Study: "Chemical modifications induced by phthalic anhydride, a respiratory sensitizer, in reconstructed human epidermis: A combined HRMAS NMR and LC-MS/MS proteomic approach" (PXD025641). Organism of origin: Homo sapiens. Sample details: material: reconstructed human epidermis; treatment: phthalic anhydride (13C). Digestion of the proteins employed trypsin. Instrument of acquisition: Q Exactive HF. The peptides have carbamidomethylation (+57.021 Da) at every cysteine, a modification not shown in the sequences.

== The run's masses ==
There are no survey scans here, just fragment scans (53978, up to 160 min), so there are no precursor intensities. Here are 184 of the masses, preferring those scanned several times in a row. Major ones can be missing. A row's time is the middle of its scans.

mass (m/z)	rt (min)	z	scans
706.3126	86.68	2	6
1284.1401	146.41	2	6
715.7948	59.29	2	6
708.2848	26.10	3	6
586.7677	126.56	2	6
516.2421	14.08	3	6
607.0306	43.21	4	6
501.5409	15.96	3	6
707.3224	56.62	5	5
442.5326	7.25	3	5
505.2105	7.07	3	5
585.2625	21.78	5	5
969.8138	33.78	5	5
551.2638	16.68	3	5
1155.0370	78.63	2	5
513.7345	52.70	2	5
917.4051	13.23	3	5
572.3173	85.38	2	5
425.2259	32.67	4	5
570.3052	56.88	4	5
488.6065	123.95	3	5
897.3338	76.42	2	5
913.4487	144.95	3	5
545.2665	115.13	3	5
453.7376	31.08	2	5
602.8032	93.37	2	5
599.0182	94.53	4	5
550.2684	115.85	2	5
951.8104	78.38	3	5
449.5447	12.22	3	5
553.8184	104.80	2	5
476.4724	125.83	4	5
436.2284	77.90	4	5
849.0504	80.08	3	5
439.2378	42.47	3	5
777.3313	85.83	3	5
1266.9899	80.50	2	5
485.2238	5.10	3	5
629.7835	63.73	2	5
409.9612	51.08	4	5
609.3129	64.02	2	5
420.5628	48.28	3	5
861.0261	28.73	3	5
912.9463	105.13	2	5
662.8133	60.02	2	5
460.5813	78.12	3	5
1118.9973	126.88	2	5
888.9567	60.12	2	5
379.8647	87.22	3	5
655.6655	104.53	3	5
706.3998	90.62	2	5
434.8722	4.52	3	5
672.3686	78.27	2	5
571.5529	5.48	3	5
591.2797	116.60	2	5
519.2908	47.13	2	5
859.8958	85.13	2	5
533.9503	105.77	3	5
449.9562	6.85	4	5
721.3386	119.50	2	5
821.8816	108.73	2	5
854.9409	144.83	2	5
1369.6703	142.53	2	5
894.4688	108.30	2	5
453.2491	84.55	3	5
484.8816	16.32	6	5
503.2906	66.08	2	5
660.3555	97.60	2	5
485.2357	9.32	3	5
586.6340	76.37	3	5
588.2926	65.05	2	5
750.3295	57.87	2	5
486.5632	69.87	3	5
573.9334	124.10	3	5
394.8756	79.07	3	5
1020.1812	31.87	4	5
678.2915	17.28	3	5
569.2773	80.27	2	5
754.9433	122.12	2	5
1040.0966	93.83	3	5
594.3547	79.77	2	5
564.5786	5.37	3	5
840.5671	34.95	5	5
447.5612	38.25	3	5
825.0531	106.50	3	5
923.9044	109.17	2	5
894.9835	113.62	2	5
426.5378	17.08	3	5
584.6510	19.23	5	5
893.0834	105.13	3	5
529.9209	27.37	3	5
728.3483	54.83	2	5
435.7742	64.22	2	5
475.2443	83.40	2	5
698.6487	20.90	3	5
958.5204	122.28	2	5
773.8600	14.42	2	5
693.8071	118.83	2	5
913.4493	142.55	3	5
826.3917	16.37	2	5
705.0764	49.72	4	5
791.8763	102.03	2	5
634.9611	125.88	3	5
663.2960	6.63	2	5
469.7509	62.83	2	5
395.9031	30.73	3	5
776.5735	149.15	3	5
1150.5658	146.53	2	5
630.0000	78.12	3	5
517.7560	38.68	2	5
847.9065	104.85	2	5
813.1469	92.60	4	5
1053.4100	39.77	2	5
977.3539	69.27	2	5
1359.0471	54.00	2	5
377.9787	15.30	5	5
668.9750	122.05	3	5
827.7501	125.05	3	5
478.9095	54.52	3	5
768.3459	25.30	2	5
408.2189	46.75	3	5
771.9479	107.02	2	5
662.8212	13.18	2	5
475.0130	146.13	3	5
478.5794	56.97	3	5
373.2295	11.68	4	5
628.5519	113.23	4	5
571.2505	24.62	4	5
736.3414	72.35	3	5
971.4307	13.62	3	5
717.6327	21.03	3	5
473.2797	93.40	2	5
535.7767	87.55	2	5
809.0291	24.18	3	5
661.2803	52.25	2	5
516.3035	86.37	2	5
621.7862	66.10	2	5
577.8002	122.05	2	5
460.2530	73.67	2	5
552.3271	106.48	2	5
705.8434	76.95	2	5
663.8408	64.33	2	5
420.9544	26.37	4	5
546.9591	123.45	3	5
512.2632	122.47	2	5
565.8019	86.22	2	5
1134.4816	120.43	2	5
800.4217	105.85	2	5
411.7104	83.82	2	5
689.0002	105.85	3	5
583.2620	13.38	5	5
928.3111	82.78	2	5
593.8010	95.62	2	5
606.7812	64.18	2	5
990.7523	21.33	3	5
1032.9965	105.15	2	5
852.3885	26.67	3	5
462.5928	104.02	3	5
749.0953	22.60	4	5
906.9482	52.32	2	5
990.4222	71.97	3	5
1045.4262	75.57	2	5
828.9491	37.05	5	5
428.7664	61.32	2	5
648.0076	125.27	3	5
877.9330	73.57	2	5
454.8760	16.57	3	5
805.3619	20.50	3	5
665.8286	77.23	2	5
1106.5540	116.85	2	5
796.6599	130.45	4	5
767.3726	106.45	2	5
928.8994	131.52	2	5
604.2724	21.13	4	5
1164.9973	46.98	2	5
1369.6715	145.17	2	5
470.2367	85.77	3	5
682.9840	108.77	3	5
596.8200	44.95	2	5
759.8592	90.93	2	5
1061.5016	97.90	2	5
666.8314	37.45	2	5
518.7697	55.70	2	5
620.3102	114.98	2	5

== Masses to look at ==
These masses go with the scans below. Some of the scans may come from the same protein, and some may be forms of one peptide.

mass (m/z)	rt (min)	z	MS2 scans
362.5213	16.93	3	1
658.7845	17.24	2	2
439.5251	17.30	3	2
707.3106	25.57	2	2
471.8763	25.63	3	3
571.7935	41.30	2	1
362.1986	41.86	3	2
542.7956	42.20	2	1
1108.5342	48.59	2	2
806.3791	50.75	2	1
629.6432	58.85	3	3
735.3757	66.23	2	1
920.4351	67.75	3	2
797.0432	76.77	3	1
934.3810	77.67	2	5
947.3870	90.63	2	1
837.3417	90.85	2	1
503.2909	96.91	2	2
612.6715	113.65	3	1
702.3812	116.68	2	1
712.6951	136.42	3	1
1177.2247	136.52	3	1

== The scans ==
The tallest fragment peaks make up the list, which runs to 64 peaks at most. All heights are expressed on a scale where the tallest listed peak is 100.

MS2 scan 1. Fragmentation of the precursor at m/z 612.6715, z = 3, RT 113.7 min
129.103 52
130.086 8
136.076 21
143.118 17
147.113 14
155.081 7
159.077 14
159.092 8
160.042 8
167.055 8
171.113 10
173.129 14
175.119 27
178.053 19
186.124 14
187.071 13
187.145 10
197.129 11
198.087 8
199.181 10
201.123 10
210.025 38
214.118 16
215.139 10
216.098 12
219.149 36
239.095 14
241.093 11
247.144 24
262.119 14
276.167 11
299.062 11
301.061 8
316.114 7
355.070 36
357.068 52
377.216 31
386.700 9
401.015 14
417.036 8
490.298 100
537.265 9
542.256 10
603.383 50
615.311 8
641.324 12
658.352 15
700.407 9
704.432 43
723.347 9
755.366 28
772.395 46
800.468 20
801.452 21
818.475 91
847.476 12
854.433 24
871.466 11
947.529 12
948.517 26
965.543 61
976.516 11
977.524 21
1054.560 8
Sequences that fit:
1) R[+0.9840]KGTDVNVFNTILTTR: strong, 90%
Peak annotations: 175.12 [y1]; 276.17 [y2]; 377.22 [y3]; 490.30 [y4]; 603.38 [y5]; 704.43 [y6]; 818.48 [y7]; 965.54 [y8]; 658.35 [b6]; 772.40 [b7]; 386.70 [b7^2]; 871.47 [b8]; 800.47 [y7-H2O]; 801.45 [y7-NH3]; 947.53 [y8-H2O]; 948.52 [y8-NH3]; 214.12 [b4-NH3^2]; 542.26 [b5-NH3]; 641.32 [b6-NH3]; 755.37 [b7-NH3]; 854.43 [b8-NH3]; 159.08 [internal-GT]; 186.12 [internal-KG]; 187.15 [internal-TI-CO]; 197.13 [internal-TI-H2O]; 198.09 [internal-NT-H2O]; 215.14 [internal-TI]; 216.10 [internal-NT]; 219.15 [internal-VF-CO]; 247.14 [internal-VF]; 262.12 [internal-FN]

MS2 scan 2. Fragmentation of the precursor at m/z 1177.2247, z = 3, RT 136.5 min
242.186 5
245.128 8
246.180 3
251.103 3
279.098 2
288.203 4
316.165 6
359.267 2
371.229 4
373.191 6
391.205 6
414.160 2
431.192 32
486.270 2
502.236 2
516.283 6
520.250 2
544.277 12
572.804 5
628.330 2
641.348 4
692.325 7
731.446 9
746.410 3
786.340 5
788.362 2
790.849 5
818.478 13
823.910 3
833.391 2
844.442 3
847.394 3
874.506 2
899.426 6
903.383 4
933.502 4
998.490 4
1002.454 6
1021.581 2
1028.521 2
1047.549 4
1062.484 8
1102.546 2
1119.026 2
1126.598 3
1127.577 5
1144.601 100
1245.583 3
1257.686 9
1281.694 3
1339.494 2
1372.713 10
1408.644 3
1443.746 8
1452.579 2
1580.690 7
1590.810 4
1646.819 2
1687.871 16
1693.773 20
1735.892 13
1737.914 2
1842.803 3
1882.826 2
Sequences that fit: unknown

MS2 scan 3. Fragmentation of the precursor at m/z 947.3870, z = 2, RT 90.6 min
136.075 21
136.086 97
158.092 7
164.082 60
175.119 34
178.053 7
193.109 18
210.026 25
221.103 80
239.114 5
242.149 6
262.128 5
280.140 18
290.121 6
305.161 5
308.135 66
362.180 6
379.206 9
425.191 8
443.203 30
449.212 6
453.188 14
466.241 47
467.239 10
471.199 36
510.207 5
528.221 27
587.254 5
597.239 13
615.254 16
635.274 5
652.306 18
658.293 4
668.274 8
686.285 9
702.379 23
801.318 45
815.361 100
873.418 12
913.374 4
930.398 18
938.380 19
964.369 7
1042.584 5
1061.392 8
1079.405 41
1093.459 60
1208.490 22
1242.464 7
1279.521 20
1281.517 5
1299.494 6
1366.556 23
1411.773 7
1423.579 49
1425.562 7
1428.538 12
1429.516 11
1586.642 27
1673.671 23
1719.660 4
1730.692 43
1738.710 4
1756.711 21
Sequences that fit:
1) [+26.0157]-HGSYGSADYDYGESGFR: strong, 90%
Peak annotations: 175.12 [y1]; 379.21 [y3]; 466.24 [y4]; 652.31 [y6]; 815.36 [y7]; 930.40 [y8]; 1093.46 [y9]; 1208.49 [y10]; 1279.52 [y11]; 1366.56 [y12]; 1423.58 [y13]; 1586.64 [y14]; 1673.67 [y15]; 1730.69 [y16]; 164.08 [b1]; 221.10 [b2]; 308.14 [b3]; 471.20 [b4]; 528.22 [b5]; 615.25 [b6]; 686.29 [b7]; 801.32 [b8]; 1079.41 [b10]; 1242.46 [b11]; 1299.49 [b12]; 1428.54 [b13]; 1719.66 [b16]; 158.09 [y1-NH3]; 305.16 [y2-NH3]; 362.18 [y3-NH3]; 449.21 [y4-NH3]; 635.27 [y6-NH3]; 913.37 [y8-NH3]; 453.19 [b4-H2O]; 510.21 [b5-H2O]; 597.24 [b6-H2O]; 668.27 [b7-H2O]; 1061.39 [b10-H2O]; 136.09 [a1]; 193.11 [a2]; 280.14 [a3]; 443.20 [a4]; 587.25 [a6]; 658.29 [a7]; 938.38 [precursor-H2O^2]; 136.08 [imm(Y)]

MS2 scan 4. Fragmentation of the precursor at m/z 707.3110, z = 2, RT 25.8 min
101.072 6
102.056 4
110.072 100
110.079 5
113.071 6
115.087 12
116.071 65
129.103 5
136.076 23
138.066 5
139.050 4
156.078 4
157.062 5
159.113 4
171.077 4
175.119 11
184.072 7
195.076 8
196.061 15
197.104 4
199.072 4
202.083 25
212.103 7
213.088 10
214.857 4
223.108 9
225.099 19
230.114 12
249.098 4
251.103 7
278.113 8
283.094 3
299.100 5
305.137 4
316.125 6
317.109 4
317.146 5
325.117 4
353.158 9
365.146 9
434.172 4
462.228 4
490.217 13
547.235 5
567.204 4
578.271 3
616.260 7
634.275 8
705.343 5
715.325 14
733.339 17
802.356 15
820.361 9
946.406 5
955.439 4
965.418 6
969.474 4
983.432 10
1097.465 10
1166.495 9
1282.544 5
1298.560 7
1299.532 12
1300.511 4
Sequences that fit:
1) HSQHGSVSYNSNP: very strong, 99%
Peak annotations: 116.07 [y1]; 230.11 [y2]; 317.15 [y3]; 225.10 [b2]; 353.16 [b3]; 490.22 [b4]; 547.24 [b5]; 634.28 [b6]; 733.34 [b7]; 820.36 [b8]; 983.43 [b9]; 1097.47 [b10]; 1298.56 [b12]; 212.10 [y2-H2O]; 213.09 [y2-NH3]; 616.26 [b6-H2O]; 715.33 [b7-H2O]; 802.36 [b8-H2O]; 965.42 [b9-H2O]; 1166.50 [b11-H2O]; 197.10 [a2]; 705.34 [a7]; 955.44 [a9]; 184.07 [internal-NS-H2O]; 202.08 [internal-NS]; 223.11 [internal-SY-CO]; 251.10 [internal-SY]; 278.11 [internal-YN]; 316.13 [internal-NSN]; 365.15 [internal-SYN]; 101.07 [imm(Q)]; 110.07 [imm(H)]; 136.08 [imm(Y)]

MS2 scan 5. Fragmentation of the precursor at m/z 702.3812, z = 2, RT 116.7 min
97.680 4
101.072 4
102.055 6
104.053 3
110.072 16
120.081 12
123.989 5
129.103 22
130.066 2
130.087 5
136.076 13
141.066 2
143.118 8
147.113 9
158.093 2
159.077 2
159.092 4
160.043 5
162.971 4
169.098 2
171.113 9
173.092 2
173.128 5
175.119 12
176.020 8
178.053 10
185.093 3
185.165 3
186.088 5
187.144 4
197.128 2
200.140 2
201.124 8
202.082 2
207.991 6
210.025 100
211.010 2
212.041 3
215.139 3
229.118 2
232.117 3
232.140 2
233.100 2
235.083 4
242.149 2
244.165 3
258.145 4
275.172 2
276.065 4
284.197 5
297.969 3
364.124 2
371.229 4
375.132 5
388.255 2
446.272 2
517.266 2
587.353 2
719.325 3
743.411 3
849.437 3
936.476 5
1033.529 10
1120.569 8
Sequences that fit:
1) GLISPSDFAQLQK: very strong, 99%
Peak annotations: 147.11 [y1]; 275.17 [y2]; 388.26 [y3]; 587.35 [y5]; 849.44 [y7]; 936.48 [y8]; 1033.53 [y9]; 517.27 [y9^2]; 1120.57 [y10]; 171.11 [b2]; 284.20 [b3]; 371.23 [b4]; 129.10 [y1-H2O]; 130.09 [y1-NH3]; 258.15 [y2-NH3]; 143.12 [a2]; 101.07 [imm(Q)]; 120.08 [imm(F)]

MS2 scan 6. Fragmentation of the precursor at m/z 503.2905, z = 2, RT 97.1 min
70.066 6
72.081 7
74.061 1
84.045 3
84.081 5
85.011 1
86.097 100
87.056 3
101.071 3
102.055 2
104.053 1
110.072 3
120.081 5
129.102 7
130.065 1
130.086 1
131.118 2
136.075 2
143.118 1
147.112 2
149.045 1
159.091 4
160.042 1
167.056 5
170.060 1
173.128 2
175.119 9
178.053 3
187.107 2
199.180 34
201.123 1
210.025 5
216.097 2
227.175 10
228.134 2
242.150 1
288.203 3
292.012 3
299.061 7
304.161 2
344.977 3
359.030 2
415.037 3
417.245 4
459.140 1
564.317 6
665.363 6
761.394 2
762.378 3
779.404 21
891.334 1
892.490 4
Sequences that fit:
1) LLNTFLER: very strong, 99%
Peak annotations: 175.12 [y1]; 304.16 [y2]; 417.25 [y3]; 564.32 [y4]; 665.36 [y5]; 779.40 [y6]; 892.49 [y7]; 227.18 [b2]; 761.39 [y6-H2O]; 762.38 [y6-NH3]; 199.18 [a2]; 216.10 [internal-NT]; 228.13 [internal-LN]; 74.06 [imm(T)]; 84.05 [imm(E-H2O)]; 86.10 [imm(L/I)]; 87.06 [imm(N)]; 102.06 [imm(E)]; 120.08 [imm(F)]

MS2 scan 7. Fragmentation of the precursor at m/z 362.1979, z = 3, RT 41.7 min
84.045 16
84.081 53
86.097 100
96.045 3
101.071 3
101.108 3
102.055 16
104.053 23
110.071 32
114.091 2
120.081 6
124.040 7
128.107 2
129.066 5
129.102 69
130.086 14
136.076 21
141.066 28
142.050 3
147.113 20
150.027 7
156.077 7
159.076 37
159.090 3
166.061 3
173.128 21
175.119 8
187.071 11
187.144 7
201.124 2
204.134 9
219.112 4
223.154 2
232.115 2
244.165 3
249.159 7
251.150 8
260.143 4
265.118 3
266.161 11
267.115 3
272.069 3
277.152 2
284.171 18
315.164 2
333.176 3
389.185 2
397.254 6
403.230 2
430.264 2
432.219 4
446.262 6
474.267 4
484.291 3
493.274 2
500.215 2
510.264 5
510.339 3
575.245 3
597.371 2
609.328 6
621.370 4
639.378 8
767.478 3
Sequences that fit:
1) GEMKELLHK: very strong, 99%
Peak annotations: 147.11 [y1]; 284.17 [y2]; 397.25 [y3]; 510.34 [y4]; 639.38 [y5]; 767.48 [y6]; 187.07 [b2]; 575.25 [b5]; 129.10 [y1-H2O]; 130.09 [y1-NH3]; 266.16 [y2-H2O]; 621.37 [y5-H2O]; 159.08 [a2]; 223.15 [internal-LH-CO]; 251.15 [internal-LH]; 260.14 [internal-MK]; 389.19 [internal-EMK]; 493.27 [internal-ELLH]; 84.05 [imm(E-H2O)]; 84.08 [imm(K-NH3)]; 86.10 [imm(L/I)]; 101.11 [imm(K)]; 102.06 [imm(E)]; 104.05 [imm(M)]; 110.07 [imm(H)]

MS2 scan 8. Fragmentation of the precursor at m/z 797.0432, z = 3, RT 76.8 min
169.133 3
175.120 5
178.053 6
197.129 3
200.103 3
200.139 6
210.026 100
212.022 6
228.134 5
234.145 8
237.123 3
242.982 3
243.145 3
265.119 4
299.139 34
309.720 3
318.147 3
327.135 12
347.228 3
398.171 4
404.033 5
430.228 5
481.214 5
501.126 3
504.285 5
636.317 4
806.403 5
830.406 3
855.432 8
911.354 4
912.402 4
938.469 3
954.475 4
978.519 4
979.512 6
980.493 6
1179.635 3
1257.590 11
Sequences that fit:
1) YYATYINKDPGLCGHSSDISK: strong, 90%
Peak annotations: 234.15 [y2]; 347.23 [y3]; 636.32 [y6]; 830.41 [y8]; 1257.59 [y12]; 327.14 [b2]; 398.17 [b3]; 481.21 [b4-H2O]; 912.40 [b16-NH3^2]; 299.14 [a2]

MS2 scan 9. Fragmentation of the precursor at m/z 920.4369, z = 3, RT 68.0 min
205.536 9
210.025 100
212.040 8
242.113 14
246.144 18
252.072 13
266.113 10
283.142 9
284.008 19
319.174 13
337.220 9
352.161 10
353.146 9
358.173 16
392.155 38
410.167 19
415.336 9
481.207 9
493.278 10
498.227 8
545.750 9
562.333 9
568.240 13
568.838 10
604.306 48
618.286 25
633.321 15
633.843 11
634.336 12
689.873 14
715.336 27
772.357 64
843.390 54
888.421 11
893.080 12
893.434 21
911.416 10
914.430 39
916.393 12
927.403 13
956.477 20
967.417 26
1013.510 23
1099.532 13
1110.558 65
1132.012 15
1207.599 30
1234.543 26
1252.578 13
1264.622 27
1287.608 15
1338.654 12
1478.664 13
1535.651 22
Sequences that fit:
1) QGPSGASGERGPP[+15.9949]GPM[+15.9949]GPPGLAGPP[+15.9949]GESGR: very weak, 20%
2) QGPSGASGERGPP[+15.9949]GP[+15.9949]MGPPGLAGPP[+15.9949]GESGR: very weak, 15%
3) other: moderate, 65%
Peak annotations (top candidate): 319.17 [y3]; 618.29 [y6]; 715.34 [y7]; 358.17 [y7^2]; 772.36 [y8]; 843.39 [y9]; 956.48 [y10]; 1013.51 [y11]; 1110.56 [y12]; 1207.60 [y13]; 604.31 [y13^2]; 1264.62 [y14]; 888.42 [y19^2]; 1287.61 [y28^2]; 283.14 [b3]; 498.23 [b6]; 266.11 [b3-NH3]; 352.16 [b4-H2O]; 353.15 [b4-NH3]; 410.17 [b5-NH3]; 481.21 [b6-NH3]; 568.24 [b7-NH3]; 967.42 [b11-NH3]; 1234.54 [b14-NH3]; 1535.65 [b17-NH3]; 914.43 [precursor-H2O^3]; 242.11 [internal-GPS]; 493.28 [internal-PPGLAG]

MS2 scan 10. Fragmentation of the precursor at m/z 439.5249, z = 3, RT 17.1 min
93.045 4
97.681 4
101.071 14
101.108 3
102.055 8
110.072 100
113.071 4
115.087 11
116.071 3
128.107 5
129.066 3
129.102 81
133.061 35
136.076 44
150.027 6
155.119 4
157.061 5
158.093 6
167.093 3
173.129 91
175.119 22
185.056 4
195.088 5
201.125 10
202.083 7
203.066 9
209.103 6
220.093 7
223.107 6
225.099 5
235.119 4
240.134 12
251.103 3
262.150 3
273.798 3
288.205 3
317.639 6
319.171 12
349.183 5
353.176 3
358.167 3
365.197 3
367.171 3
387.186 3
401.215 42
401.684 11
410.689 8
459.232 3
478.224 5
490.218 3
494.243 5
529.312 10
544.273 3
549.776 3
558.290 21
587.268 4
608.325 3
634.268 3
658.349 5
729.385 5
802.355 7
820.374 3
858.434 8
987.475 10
Relative to scan 4, this peptide measures about 97.05 Da lighter. Shared peaks include scan 4's b2, b4, b6 and b8. Moved by the same mass: scan 4's y2 to 133.06 (y1 here), y3 to 220.09 (y2 here).
Sequences that fit:
1) HSQHGSVSYNSN: very strong, 99%
Peak annotations: 133.06 [y1]; 220.09 [y2]; 225.10 [b2]; 490.22 [b4]; 634.27 [b6]; 317.64 [b6^2]; 367.17 [b7^2]; 820.37 [b8]; 410.69 [b8^2]; 202.08 [y2-H2O]; 203.07 [y2-NH3]; 358.17 [b7-H2O^2]; 802.36 [b8-H2O]; 401.68 [b8-H2O^2]; 101.07 [imm(Q)]; 110.07 [imm(H)]; 136.08 [imm(Y)]

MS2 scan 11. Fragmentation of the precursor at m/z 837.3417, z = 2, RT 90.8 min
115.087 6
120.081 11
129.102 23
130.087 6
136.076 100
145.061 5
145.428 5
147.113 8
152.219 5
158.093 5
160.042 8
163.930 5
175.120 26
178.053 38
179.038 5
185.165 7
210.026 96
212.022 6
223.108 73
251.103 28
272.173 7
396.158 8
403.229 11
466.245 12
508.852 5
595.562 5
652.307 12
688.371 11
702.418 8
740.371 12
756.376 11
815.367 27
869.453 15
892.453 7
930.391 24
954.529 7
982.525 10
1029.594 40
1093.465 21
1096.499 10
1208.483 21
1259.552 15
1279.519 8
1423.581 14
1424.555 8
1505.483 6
Relative to scan 3, the neutral mass is about 220.09 Da lighter. Recurring here: that scan's y4, y6, y7, y8, y9, y10, y11 and y13. Moved by the same mass: that scan's b4 to 251.10 (b2 here).
Sequences that fit:
1) SYGSADYDYGESGFR: very strong, 99%
Peak annotations: 175.12 [y1]; 466.25 [y4]; 652.31 [y6]; 815.37 [y7]; 930.39 [y8]; 1093.47 [y9]; 1208.48 [y10]; 1279.52 [y11]; 1423.58 [y13]; 251.10 [b2]; 158.09 [y1-NH3]; 223.11 [a2]; 145.06 [internal-GS]; 120.08 [imm(F)]; 136.08 [imm(Y)]

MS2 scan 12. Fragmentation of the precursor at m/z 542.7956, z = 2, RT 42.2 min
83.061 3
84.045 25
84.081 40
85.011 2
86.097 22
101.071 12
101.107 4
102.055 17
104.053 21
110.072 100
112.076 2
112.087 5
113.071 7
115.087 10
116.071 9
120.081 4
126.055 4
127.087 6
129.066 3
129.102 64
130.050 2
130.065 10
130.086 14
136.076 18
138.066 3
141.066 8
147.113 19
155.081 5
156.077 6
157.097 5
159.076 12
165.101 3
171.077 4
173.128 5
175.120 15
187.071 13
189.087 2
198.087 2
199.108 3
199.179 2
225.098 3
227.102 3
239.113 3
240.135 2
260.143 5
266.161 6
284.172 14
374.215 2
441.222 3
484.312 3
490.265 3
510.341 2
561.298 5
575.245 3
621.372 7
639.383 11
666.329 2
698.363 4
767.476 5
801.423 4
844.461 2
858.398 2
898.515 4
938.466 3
The same neutral mass as scan 7, in a different charge state. Recurring here: scan 7's b2, b5, y1, y2, y4, y5 and y6.
Sequences that fit:
1) GEMKELLHK: very strong, 99%
Peak annotations: 147.11 [y1]; 284.17 [y2]; 510.34 [y4]; 639.38 [y5]; 767.48 [y6]; 898.52 [y7]; 187.07 [b2]; 575.25 [b5]; 801.42 [b7]; 938.47 [b8]; 129.10 [y1-H2O]; 130.09 [y1-NH3]; 266.16 [y2-H2O]; 621.37 [y5-H2O]; 159.08 [a2]; 260.14 [internal-MK]; 484.31 [internal-KELL]; 84.05 [imm(E-H2O)]; 84.08 [imm(K-NH3)]; 86.10 [imm(L/I)]; 101.11 [imm(K)]; 102.06 [imm(E)]; 104.05 [imm(M)]; 110.07 [imm(H)]

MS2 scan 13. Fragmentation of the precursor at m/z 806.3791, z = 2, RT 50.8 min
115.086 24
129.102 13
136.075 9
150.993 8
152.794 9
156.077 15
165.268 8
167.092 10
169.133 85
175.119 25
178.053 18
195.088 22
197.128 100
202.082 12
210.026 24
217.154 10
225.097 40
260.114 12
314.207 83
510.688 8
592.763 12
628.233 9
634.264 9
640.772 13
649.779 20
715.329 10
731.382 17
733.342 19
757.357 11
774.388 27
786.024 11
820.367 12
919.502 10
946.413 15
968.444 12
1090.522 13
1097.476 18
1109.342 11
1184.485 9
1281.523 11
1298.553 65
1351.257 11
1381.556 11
Compared with scan 4, the neutral mass is about 198.14 Da heavier. The peaks in common include that scan's b2, b6, b7, b8, b10 and b12. Moved by the same mass: scan 4's y1 to 314.21 (y3 here).
Sequences that fit:
1) HSQHGSVSYNSNPVV: very strong, 99%
Peak annotations: 217.15 [y2]; 314.21 [y3]; 225.10 [b2]; 634.26 [b6]; 733.34 [b7]; 820.37 [b8]; 1097.48 [b10]; 592.76 [b11^2]; 1298.55 [b12]; 649.78 [b12^2]; 774.39 [y7-H2O]; 715.33 [b7-H2O]; 1281.52 [b12-NH3]; 640.77 [b12-H2O^2]; 167.09 [internal-HG-CO]; 169.13 [internal-PV-CO]; 195.09 [internal-HG]; 197.13 [internal-PV]; 202.08 [internal-NS]; 136.08 [imm(Y)]

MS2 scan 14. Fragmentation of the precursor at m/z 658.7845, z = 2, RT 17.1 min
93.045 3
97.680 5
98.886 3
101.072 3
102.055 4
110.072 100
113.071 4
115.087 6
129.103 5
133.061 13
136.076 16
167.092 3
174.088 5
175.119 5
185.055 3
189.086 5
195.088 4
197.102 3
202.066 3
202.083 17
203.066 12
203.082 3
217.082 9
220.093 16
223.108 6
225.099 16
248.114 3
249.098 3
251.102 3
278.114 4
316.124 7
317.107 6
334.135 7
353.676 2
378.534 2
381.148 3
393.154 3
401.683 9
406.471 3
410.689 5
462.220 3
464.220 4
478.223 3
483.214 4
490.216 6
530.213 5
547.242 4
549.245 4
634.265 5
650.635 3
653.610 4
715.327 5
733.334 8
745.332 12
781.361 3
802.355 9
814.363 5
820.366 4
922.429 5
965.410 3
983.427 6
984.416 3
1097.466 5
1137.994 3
Same neutral mass as scan 10, at another charge and at about the same time. Shared peaks include that scan's b2, b4, b6, b8, b8^2, y1 and y2.
Sequences that fit:
1) HSQHGSVSYNSN: very strong, 99%
Peak annotations: 133.06 [y1]; 220.09 [y2]; 334.14 [y3]; 225.10 [b2]; 490.22 [b4]; 547.24 [b5]; 634.27 [b6]; 733.33 [b7]; 820.37 [b8]; 410.69 [b8^2]; 983.43 [b9]; 1097.47 [b10]; 549.25 [b10^2]; 202.08 [y2-H2O]; 203.07 [y2-NH3]; 316.12 [y3-H2O]; 317.11 [y3-NH3]; 530.21 [b5-NH3]; 715.33 [b7-H2O]; 802.36 [b8-H2O]; 401.68 [b8-H2O^2]; 965.41 [b9-H2O]; 483.21 [b9-H2O^2]; 197.10 [a2]; 462.22 [a4]; 167.09 [internal-HG-CO]; 195.09 [internal-HG]; 223.11 [internal-SY-CO]; 251.10 [internal-SY]; 278.11 [internal-YN]; 101.07 [imm(Q)]; 110.07 [imm(H)]; 136.08 [imm(Y)]

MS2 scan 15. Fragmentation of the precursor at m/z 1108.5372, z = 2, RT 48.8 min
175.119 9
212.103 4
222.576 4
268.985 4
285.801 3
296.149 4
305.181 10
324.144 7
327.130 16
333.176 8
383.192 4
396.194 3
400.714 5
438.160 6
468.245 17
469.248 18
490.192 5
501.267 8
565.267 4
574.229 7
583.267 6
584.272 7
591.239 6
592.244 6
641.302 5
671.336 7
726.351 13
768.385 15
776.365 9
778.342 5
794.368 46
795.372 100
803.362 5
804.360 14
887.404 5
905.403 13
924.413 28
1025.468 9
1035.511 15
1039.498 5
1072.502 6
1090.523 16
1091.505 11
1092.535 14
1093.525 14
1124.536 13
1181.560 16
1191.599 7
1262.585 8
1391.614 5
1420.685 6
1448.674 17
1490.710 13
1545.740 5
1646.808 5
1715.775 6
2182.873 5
Sequences that fit:
1) GETGPAGRP[+15.9949]GEVGPP[+15.9949]GPP[+15.9949]GPAGEK: very weak, 35%
2) other: moderate, 65%
Peak annotations: 333.18 [y3]; 501.27 [y5]; 671.34 [y7]; 768.39 [y8]; 1035.51 [y11]; 1092.54 [y12]; 1191.60 [y13]; 1490.71 [y16]; 1646.81 [y17]; 726.35 [b8]; 1025.47 [b11]; 1124.54 [b12]; 1181.56 [b13]; 1448.67 [b16]; 1545.74 [b17]; 1715.78 [b19]; 327.13 [b4-H2O]; 1420.69 [a16]; 383.19 [internal-EVGP]

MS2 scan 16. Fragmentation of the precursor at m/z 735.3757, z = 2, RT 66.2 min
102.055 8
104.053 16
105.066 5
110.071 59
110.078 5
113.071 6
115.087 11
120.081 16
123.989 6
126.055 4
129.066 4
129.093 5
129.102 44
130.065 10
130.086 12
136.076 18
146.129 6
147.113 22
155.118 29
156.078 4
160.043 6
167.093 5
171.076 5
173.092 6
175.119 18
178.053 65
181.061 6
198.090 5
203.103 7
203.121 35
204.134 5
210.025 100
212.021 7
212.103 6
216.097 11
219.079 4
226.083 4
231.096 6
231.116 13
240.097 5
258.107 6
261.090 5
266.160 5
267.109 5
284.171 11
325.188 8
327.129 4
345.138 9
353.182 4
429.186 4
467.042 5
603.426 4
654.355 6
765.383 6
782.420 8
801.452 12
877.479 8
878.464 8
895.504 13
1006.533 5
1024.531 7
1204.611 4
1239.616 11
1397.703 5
Sequences that fit:
1) VMSQEIQEQLHK: very strong, 99%
Peak annotations: 147.11 [y1]; 284.17 [y2]; 654.36 [y5]; 782.42 [y6]; 895.50 [y7]; 1024.53 [y8]; 1239.62 [y10]; 231.12 [b2]; 129.10 [y1-H2O]; 130.09 [y1-NH3]; 266.16 [y2-H2O]; 765.38 [y6-NH3]; 877.48 [y7-H2O]; 878.46 [y7-NH3]; 1006.53 [y8-H2O]; 429.19 [b4-NH3]; 203.12 [a2]; 327.13 [internal-SQE-H2O]; 345.14 [internal-SQE]; 102.06 [imm(E)]; 104.05 [imm(M)]; 110.07 [imm(H)]

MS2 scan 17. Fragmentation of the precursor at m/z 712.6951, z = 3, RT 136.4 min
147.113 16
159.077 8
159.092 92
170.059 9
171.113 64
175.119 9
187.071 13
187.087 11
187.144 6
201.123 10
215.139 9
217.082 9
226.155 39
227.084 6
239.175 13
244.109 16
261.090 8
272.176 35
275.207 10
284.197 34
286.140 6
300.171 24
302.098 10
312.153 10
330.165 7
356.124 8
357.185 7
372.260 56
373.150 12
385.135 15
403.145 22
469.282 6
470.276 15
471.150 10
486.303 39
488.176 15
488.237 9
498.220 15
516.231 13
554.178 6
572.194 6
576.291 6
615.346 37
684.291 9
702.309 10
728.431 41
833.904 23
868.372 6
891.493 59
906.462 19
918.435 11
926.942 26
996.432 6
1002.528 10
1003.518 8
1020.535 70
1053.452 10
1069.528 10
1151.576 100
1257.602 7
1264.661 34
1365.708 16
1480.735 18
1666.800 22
Sequences that fit:
1) GIIWGEDTLMEYLENPKK: very strong, 99%
Peak annotations: 147.11 [y1]; 275.21 [y2]; 372.26 [y3]; 486.30 [y4]; 615.35 [y5]; 728.43 [y6]; 891.49 [y7]; 1020.54 [y8]; 1151.58 [y9]; 576.29 [y9^2]; 1264.66 [y10]; 1365.71 [y11]; 1480.74 [y12]; 1666.80 [y14]; 833.90 [y14^2]; 926.94 [y15^2]; 171.11 [b2]; 284.20 [b3]; 470.28 [b4]; 469.28 [y4-NH3]; 1002.53 [y8-H2O]; 1003.52 [y8-NH3]; 918.44 [y15-NH3^2]; 159.08 [internal-GE-CO]; 187.07 [internal-GE]; 187.14 [internal-TL-CO]; 215.14 [internal-TL]; 217.08 [internal-DT]; 226.16 [internal-PK]; 244.11 [internal-WG]; 261.09 [internal-ME]; 272.18 [internal-IW-CO]; 300.17 [internal-IW]; 302.10 [internal-GED]; 312.15 [internal-DTL-H2O]; 330.17 [internal-DTL]; 373.15 [internal-WGE]; 403.15 [internal-GEDT]; 488.18 [internal-WGED]; 159.09 [imm(W)]

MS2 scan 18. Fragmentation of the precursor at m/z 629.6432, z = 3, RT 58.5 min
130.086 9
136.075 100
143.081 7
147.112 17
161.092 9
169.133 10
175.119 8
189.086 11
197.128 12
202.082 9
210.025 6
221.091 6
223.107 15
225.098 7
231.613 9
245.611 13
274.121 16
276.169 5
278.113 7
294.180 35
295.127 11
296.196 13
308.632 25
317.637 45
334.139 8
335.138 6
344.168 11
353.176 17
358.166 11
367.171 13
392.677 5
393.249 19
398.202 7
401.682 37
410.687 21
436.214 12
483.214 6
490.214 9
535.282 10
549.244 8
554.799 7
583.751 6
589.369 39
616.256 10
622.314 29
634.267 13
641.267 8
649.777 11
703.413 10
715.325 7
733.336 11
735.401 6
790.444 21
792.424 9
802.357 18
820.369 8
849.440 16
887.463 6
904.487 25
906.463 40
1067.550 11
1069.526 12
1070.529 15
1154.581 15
Relative to scan 13, the neutral mass is about 275.16 Da heavier. Shared peaks include scan 13's b2, b6, b7, b8 and b12^2. Shifted by that mass: that scan's y3 to 589.37 (y5 here).
Sequences that fit:
1) HSQHGSVSYNSNPVVFK: very strong, 99%
Peak annotations: 147.11 [y1]; 294.18 [y2]; 393.25 [y3]; 197.13 [y3^2]; 589.37 [y5]; 703.41 [y6]; 790.44 [y7]; 904.49 [y8]; 1067.55 [y9]; 1154.58 [y10]; 225.10 [b2]; 490.21 [b4]; 245.61 [b4^2]; 274.12 [b5^2]; 634.27 [b6]; 317.64 [b6^2]; 733.34 [b7]; 367.17 [b7^2]; 820.37 [b8]; 410.69 [b8^2]; 549.24 [b10^2]; 649.78 [b12^2]; 130.09 [y1-NH3]; 276.17 [y2-H2O]; 887.46 [y8-NH3]; 616.26 [b6-H2O]; 308.63 [b6-H2O^2]; 715.33 [b7-H2O]; 358.17 [b7-H2O^2]; 802.36 [b8-H2O]; 401.68 [b8-H2O^2]; 483.21 [b9-H2O^2]; 583.75 [b11-H2O^2]; 641.27 [b12-NH3^2]; 202.08 [internal-NS]; 278.11 [internal-YN]; 296.20 [internal-PVV]; 398.20 [internal-SNPV]; 136.08 [imm(Y)]

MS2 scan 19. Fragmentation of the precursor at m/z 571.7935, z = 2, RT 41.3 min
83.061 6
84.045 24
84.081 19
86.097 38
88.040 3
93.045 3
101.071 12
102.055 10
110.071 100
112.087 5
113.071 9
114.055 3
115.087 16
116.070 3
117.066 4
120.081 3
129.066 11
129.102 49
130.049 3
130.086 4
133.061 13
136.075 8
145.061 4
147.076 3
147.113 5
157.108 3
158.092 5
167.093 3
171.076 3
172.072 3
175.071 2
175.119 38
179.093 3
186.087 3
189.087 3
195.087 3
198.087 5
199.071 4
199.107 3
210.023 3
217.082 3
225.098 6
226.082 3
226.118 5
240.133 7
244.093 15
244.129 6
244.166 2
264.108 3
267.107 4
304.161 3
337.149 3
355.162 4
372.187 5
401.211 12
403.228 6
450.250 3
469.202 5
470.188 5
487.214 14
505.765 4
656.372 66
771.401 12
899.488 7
Sequences that fit:
1) N[+0.9840]QKDPGVLDR: moderate, 75%
2) NQ[+0.9840]KDPGVLDR: very weak, 20%
Peak annotations (top candidate): 175.12 [y1]; 403.23 [y3]; 656.37 [y6]; 771.40 [y7]; 899.49 [y8]; 450.25 [y8^2]; 244.09 [b2]; 372.19 [b3]; 487.21 [b4]; 157.11 [y1-H2O]; 158.09 [y1-NH3]; 505.77 [y9-NH3^2]; 226.08 [b2-H2O]; 355.16 [b3-NH3]; 469.20 [b4-H2O]; 470.19 [b4-NH3]; 88.04 [a1]; 84.05 [imm(Q-NH3)]; 84.08 [imm(K-NH3)]; 86.10 [imm(L/I)]; 101.07 [imm(Q)]; 112.09 [imm(R-NH3)]

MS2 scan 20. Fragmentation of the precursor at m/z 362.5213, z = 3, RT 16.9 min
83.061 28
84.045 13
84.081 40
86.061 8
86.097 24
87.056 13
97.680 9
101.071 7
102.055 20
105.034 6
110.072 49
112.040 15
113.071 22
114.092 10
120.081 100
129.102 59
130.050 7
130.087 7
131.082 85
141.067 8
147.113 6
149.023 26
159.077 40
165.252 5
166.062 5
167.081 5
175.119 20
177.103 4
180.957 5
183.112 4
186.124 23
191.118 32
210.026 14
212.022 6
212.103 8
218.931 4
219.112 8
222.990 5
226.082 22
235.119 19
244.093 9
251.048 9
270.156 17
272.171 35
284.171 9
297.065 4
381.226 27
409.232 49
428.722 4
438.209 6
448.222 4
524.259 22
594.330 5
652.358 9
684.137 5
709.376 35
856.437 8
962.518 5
Sequences that fit:
1) ASAFGKDHPR: very strong, 99%
Peak annotations: 175.12 [y1]; 272.17 [y2]; 409.23 [y3]; 524.26 [y4]; 652.36 [y5]; 709.38 [y6]; 856.44 [y7]; 428.72 [y7^2]; 159.08 [b2]; 141.07 [b2-H2O]; 212.10 [b3-H2O]; 131.08 [a2]; 186.12 [internal-GK]; 191.12 [internal-AF-CO]; 219.11 [internal-AF]; 235.12 [internal-HP]; 438.21 [internal-GKDH]; 448.22 [internal-FGKD]; 84.08 [imm(K-NH3)]; 110.07 [imm(H)]; 120.08 [imm(F)]

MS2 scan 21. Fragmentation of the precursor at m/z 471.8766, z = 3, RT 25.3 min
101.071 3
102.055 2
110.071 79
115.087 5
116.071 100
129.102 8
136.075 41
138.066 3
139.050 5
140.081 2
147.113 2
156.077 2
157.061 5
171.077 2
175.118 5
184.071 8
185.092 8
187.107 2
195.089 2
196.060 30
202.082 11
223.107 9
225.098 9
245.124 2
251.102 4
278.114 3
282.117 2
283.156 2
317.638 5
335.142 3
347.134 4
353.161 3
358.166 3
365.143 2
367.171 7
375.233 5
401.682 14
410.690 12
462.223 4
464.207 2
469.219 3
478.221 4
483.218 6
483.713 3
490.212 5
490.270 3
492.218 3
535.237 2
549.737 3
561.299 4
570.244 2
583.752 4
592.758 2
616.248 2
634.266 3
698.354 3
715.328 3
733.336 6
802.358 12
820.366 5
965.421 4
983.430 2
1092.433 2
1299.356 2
The same neutral mass as scan 4, in a different charge state. Shared peaks include that scan's b2, b3, b4, b6, b7, b8, b9 and y1.
Sequences that fit:
1) HSQHGSVSYNSNP: very strong, 99%
Peak annotations: 116.07 [y1]; 225.10 [b2]; 353.16 [b3]; 490.21 [b4]; 634.27 [b6]; 317.64 [b6^2]; 733.34 [b7]; 367.17 [b7^2]; 820.37 [b8]; 410.69 [b8^2]; 983.43 [b9]; 492.22 [b9^2]; 592.76 [b11^2]; 335.14 [b3-H2O]; 616.25 [b6-H2O]; 715.33 [b7-H2O]; 358.17 [b7-H2O^2]; 802.36 [b8-H2O]; 401.68 [b8-H2O^2]; 965.42 [b9-H2O]; 483.22 [b9-H2O^2]; 483.71 [b9-NH3^2]; 583.75 [b11-H2O^2]; 462.22 [a4]; 184.07 [internal-NS-H2O]; 187.11 [internal-SV]; 195.09 [internal-HG]; 202.08 [internal-NS]; 223.11 [internal-SY-CO]; 251.10 [internal-SY]; 278.11 [internal-YN]; 282.12 [internal-HGS]; 347.13 [internal-SYN-H2O]; 365.14 [internal-SYN]; 101.07 [imm(Q)]; 110.07 [imm(H)]; 136.08 [imm(Y)]

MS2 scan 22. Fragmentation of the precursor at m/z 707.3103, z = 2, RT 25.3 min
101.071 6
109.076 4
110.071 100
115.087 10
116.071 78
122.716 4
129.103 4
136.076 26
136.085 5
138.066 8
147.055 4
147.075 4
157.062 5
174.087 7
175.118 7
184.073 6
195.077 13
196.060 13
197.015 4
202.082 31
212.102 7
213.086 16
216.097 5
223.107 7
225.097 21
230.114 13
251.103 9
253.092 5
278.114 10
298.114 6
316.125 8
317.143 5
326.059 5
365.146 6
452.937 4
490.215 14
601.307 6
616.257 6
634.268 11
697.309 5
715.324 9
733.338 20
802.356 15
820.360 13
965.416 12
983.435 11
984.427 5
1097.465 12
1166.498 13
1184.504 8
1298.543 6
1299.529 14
Same precursor as scan 4. Shared peaks include that scan's b7, b8, b9, b10, b12, y1, y2 and y3.
Sequences that fit:
1) HSQHGSVSYNSNP: very strong, 99%
Peak annotations: 116.07 [y1]; 230.11 [y2]; 317.14 [y3]; 225.10 [b2]; 490.22 [b4]; 634.27 [b6]; 733.34 [b7]; 820.36 [b8]; 983.44 [b9]; 1097.47 [b10]; 1184.50 [b11]; 1298.54 [b12]; 212.10 [y2-H2O]; 213.09 [y2-NH3]; 616.26 [b6-H2O]; 715.32 [b7-H2O]; 802.36 [b8-H2O]; 965.42 [b9-H2O]; 1166.50 [b11-H2O]; 174.09 [internal-NS-CO]; 184.07 [internal-NS-H2O]; 202.08 [internal-NS]; 216.10 [internal-SQ]; 223.11 [internal-SY-CO]; 251.10 [internal-SY]; 278.11 [internal-YN]; 298.11 [internal-NSN-H2O]; 316.13 [internal-NSN]; 365.15 [internal-SYN]; 101.07 [imm(Q)]; 110.07 [imm(H)]; 136.08 [imm(Y)]

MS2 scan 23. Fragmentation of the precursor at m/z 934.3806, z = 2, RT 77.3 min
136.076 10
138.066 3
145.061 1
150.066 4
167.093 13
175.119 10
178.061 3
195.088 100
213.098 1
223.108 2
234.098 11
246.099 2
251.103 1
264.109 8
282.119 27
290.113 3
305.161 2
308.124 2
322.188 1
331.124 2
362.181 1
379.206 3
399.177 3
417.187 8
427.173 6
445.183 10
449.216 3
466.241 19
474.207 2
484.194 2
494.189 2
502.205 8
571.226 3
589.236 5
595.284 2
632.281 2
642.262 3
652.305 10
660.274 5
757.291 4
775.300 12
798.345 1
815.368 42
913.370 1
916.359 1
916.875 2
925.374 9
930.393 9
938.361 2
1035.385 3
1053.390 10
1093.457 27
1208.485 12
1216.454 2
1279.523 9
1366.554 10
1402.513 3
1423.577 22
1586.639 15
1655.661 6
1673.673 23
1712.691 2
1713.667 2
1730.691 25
Relative to scan 3, this peptide measures about 26.01 Da lighter. Recurring here: scan 3's y9, y10, y11, y12, y13, y14, y15 and y16. Moved by the same mass: that scan's b2 to 195.09, b3 to 282.12, b4 to 445.18, b5 to 502.21, b6 to 589.24.
Sequences that fit:
1) HGSYGSADYDYGESGFR: very strong, 99%
Peak annotations: 175.12 [y1]; 322.19 [y2]; 379.21 [y3]; 466.24 [y4]; 595.28 [y5]; 652.31 [y6]; 815.37 [y7]; 930.39 [y8]; 1093.46 [y9]; 1208.49 [y10]; 1279.52 [y11]; 1366.55 [y12]; 1423.58 [y13]; 1586.64 [y14]; 1673.67 [y15]; 1730.69 [y16]; 195.09 [b2]; 282.12 [b3]; 445.18 [b4]; 502.21 [b5]; 589.24 [b6]; 660.27 [b7]; 775.30 [b8]; 938.36 [b9]; 1053.39 [b10]; 1216.45 [b11]; 1402.51 [b13]; 305.16 [y2-NH3]; 362.18 [y3-NH3]; 449.22 [y4-NH3]; 798.35 [y7-NH3]; 913.37 [y8-NH3]; 1655.66 [y15-H2O]; 1712.69 [y16-H2O]; 1713.67 [y16-NH3]; 264.11 [b3-H2O]; 427.17 [b4-H2O]; 484.19 [b5-H2O]; 571.23 [b6-H2O]; 642.26 [b7-H2O]; 757.29 [b8-H2O]; 1035.39 [b10-H2O]; 167.09 [a2]; 417.19 [a4]; 474.21 [a5]; 632.28 [a7]; 925.37 [precursor-H2O^2]; 145.06 [internal-GS]; 223.11 [internal-SY-CO]; 251.10 [internal-SY]; 290.11 [internal-GSY-H2O]; 308.12 [internal-GSY]; 331.12 [internal-GSAD]; 136.08 [imm(Y)]

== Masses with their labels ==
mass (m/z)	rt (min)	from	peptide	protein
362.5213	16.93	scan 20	ASAFGKDHPR	FLG
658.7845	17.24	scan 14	HSQHGSVSYNSN	FLG
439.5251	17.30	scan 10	HSQHGSVSYNSN	FLG
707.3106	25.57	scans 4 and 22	HSQHGSVSYNSNP	FLG
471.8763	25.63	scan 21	HSQHGSVSYNSNP	FLG
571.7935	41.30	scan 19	N[+0.9840]QKDPGVLDR (site uncertain)	S100A11
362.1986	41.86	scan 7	GEMKELLHK	S100A2
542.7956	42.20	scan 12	GEMKELLHK	S100A2
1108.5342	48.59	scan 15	GETGPAGRP[+15.9949]GEVGPP[+15.9949]GPP[+15.9949]GPAGEK (only a guess)	COL1A1, if the peptide is right
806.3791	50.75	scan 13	HSQHGSVSYNSNPVV	FLG
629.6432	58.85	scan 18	HSQHGSVSYNSNPVVFK	FLG
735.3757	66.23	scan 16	VMSQEIQEQLHK	DYNC1H1
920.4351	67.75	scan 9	QGPSGASGERGPP[+15.9949]GPM[+15.9949]GPPGLAGPP[+15.9949]GESGR (only a guess)	COL1A1, if the peptide is right
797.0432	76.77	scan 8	YYATYINKDPGLCGHSSDISK	FLG
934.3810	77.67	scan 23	HGSYGSADYDYGESGFR	FLG
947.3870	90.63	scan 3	[+26.0157]-HGSYGSADYDYGESGFR	FLG
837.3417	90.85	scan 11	SYGSADYDYGESGFR	FLG
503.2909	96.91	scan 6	LLNTFLER	DYNC1H1
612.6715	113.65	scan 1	R[+0.9840]KGTDVNVFNTILTTR	ANXA1
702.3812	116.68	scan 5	GLISPSDFAQLQK	DGKA
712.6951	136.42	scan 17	GIIWGEDTLMEYLENPKK	CYCS
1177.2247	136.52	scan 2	unknown	-

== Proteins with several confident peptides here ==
- Scans 3, 4, 8, 10, 11, 13, 14, 18, 20, 21, 22 and 23: 8 peptides of Filaggrin (FLG, P20930). These scans cover residues 3976-4009 and 4017-4047 of its 4061 residues.
- Scans 6 and 16: 2 peptides of Cytoplasmic dynein 1 heavy chain 1 (DYNC1H1, Q14204). These scans cover residues 3255-3266 and 4264-4271 of its 4646 residues.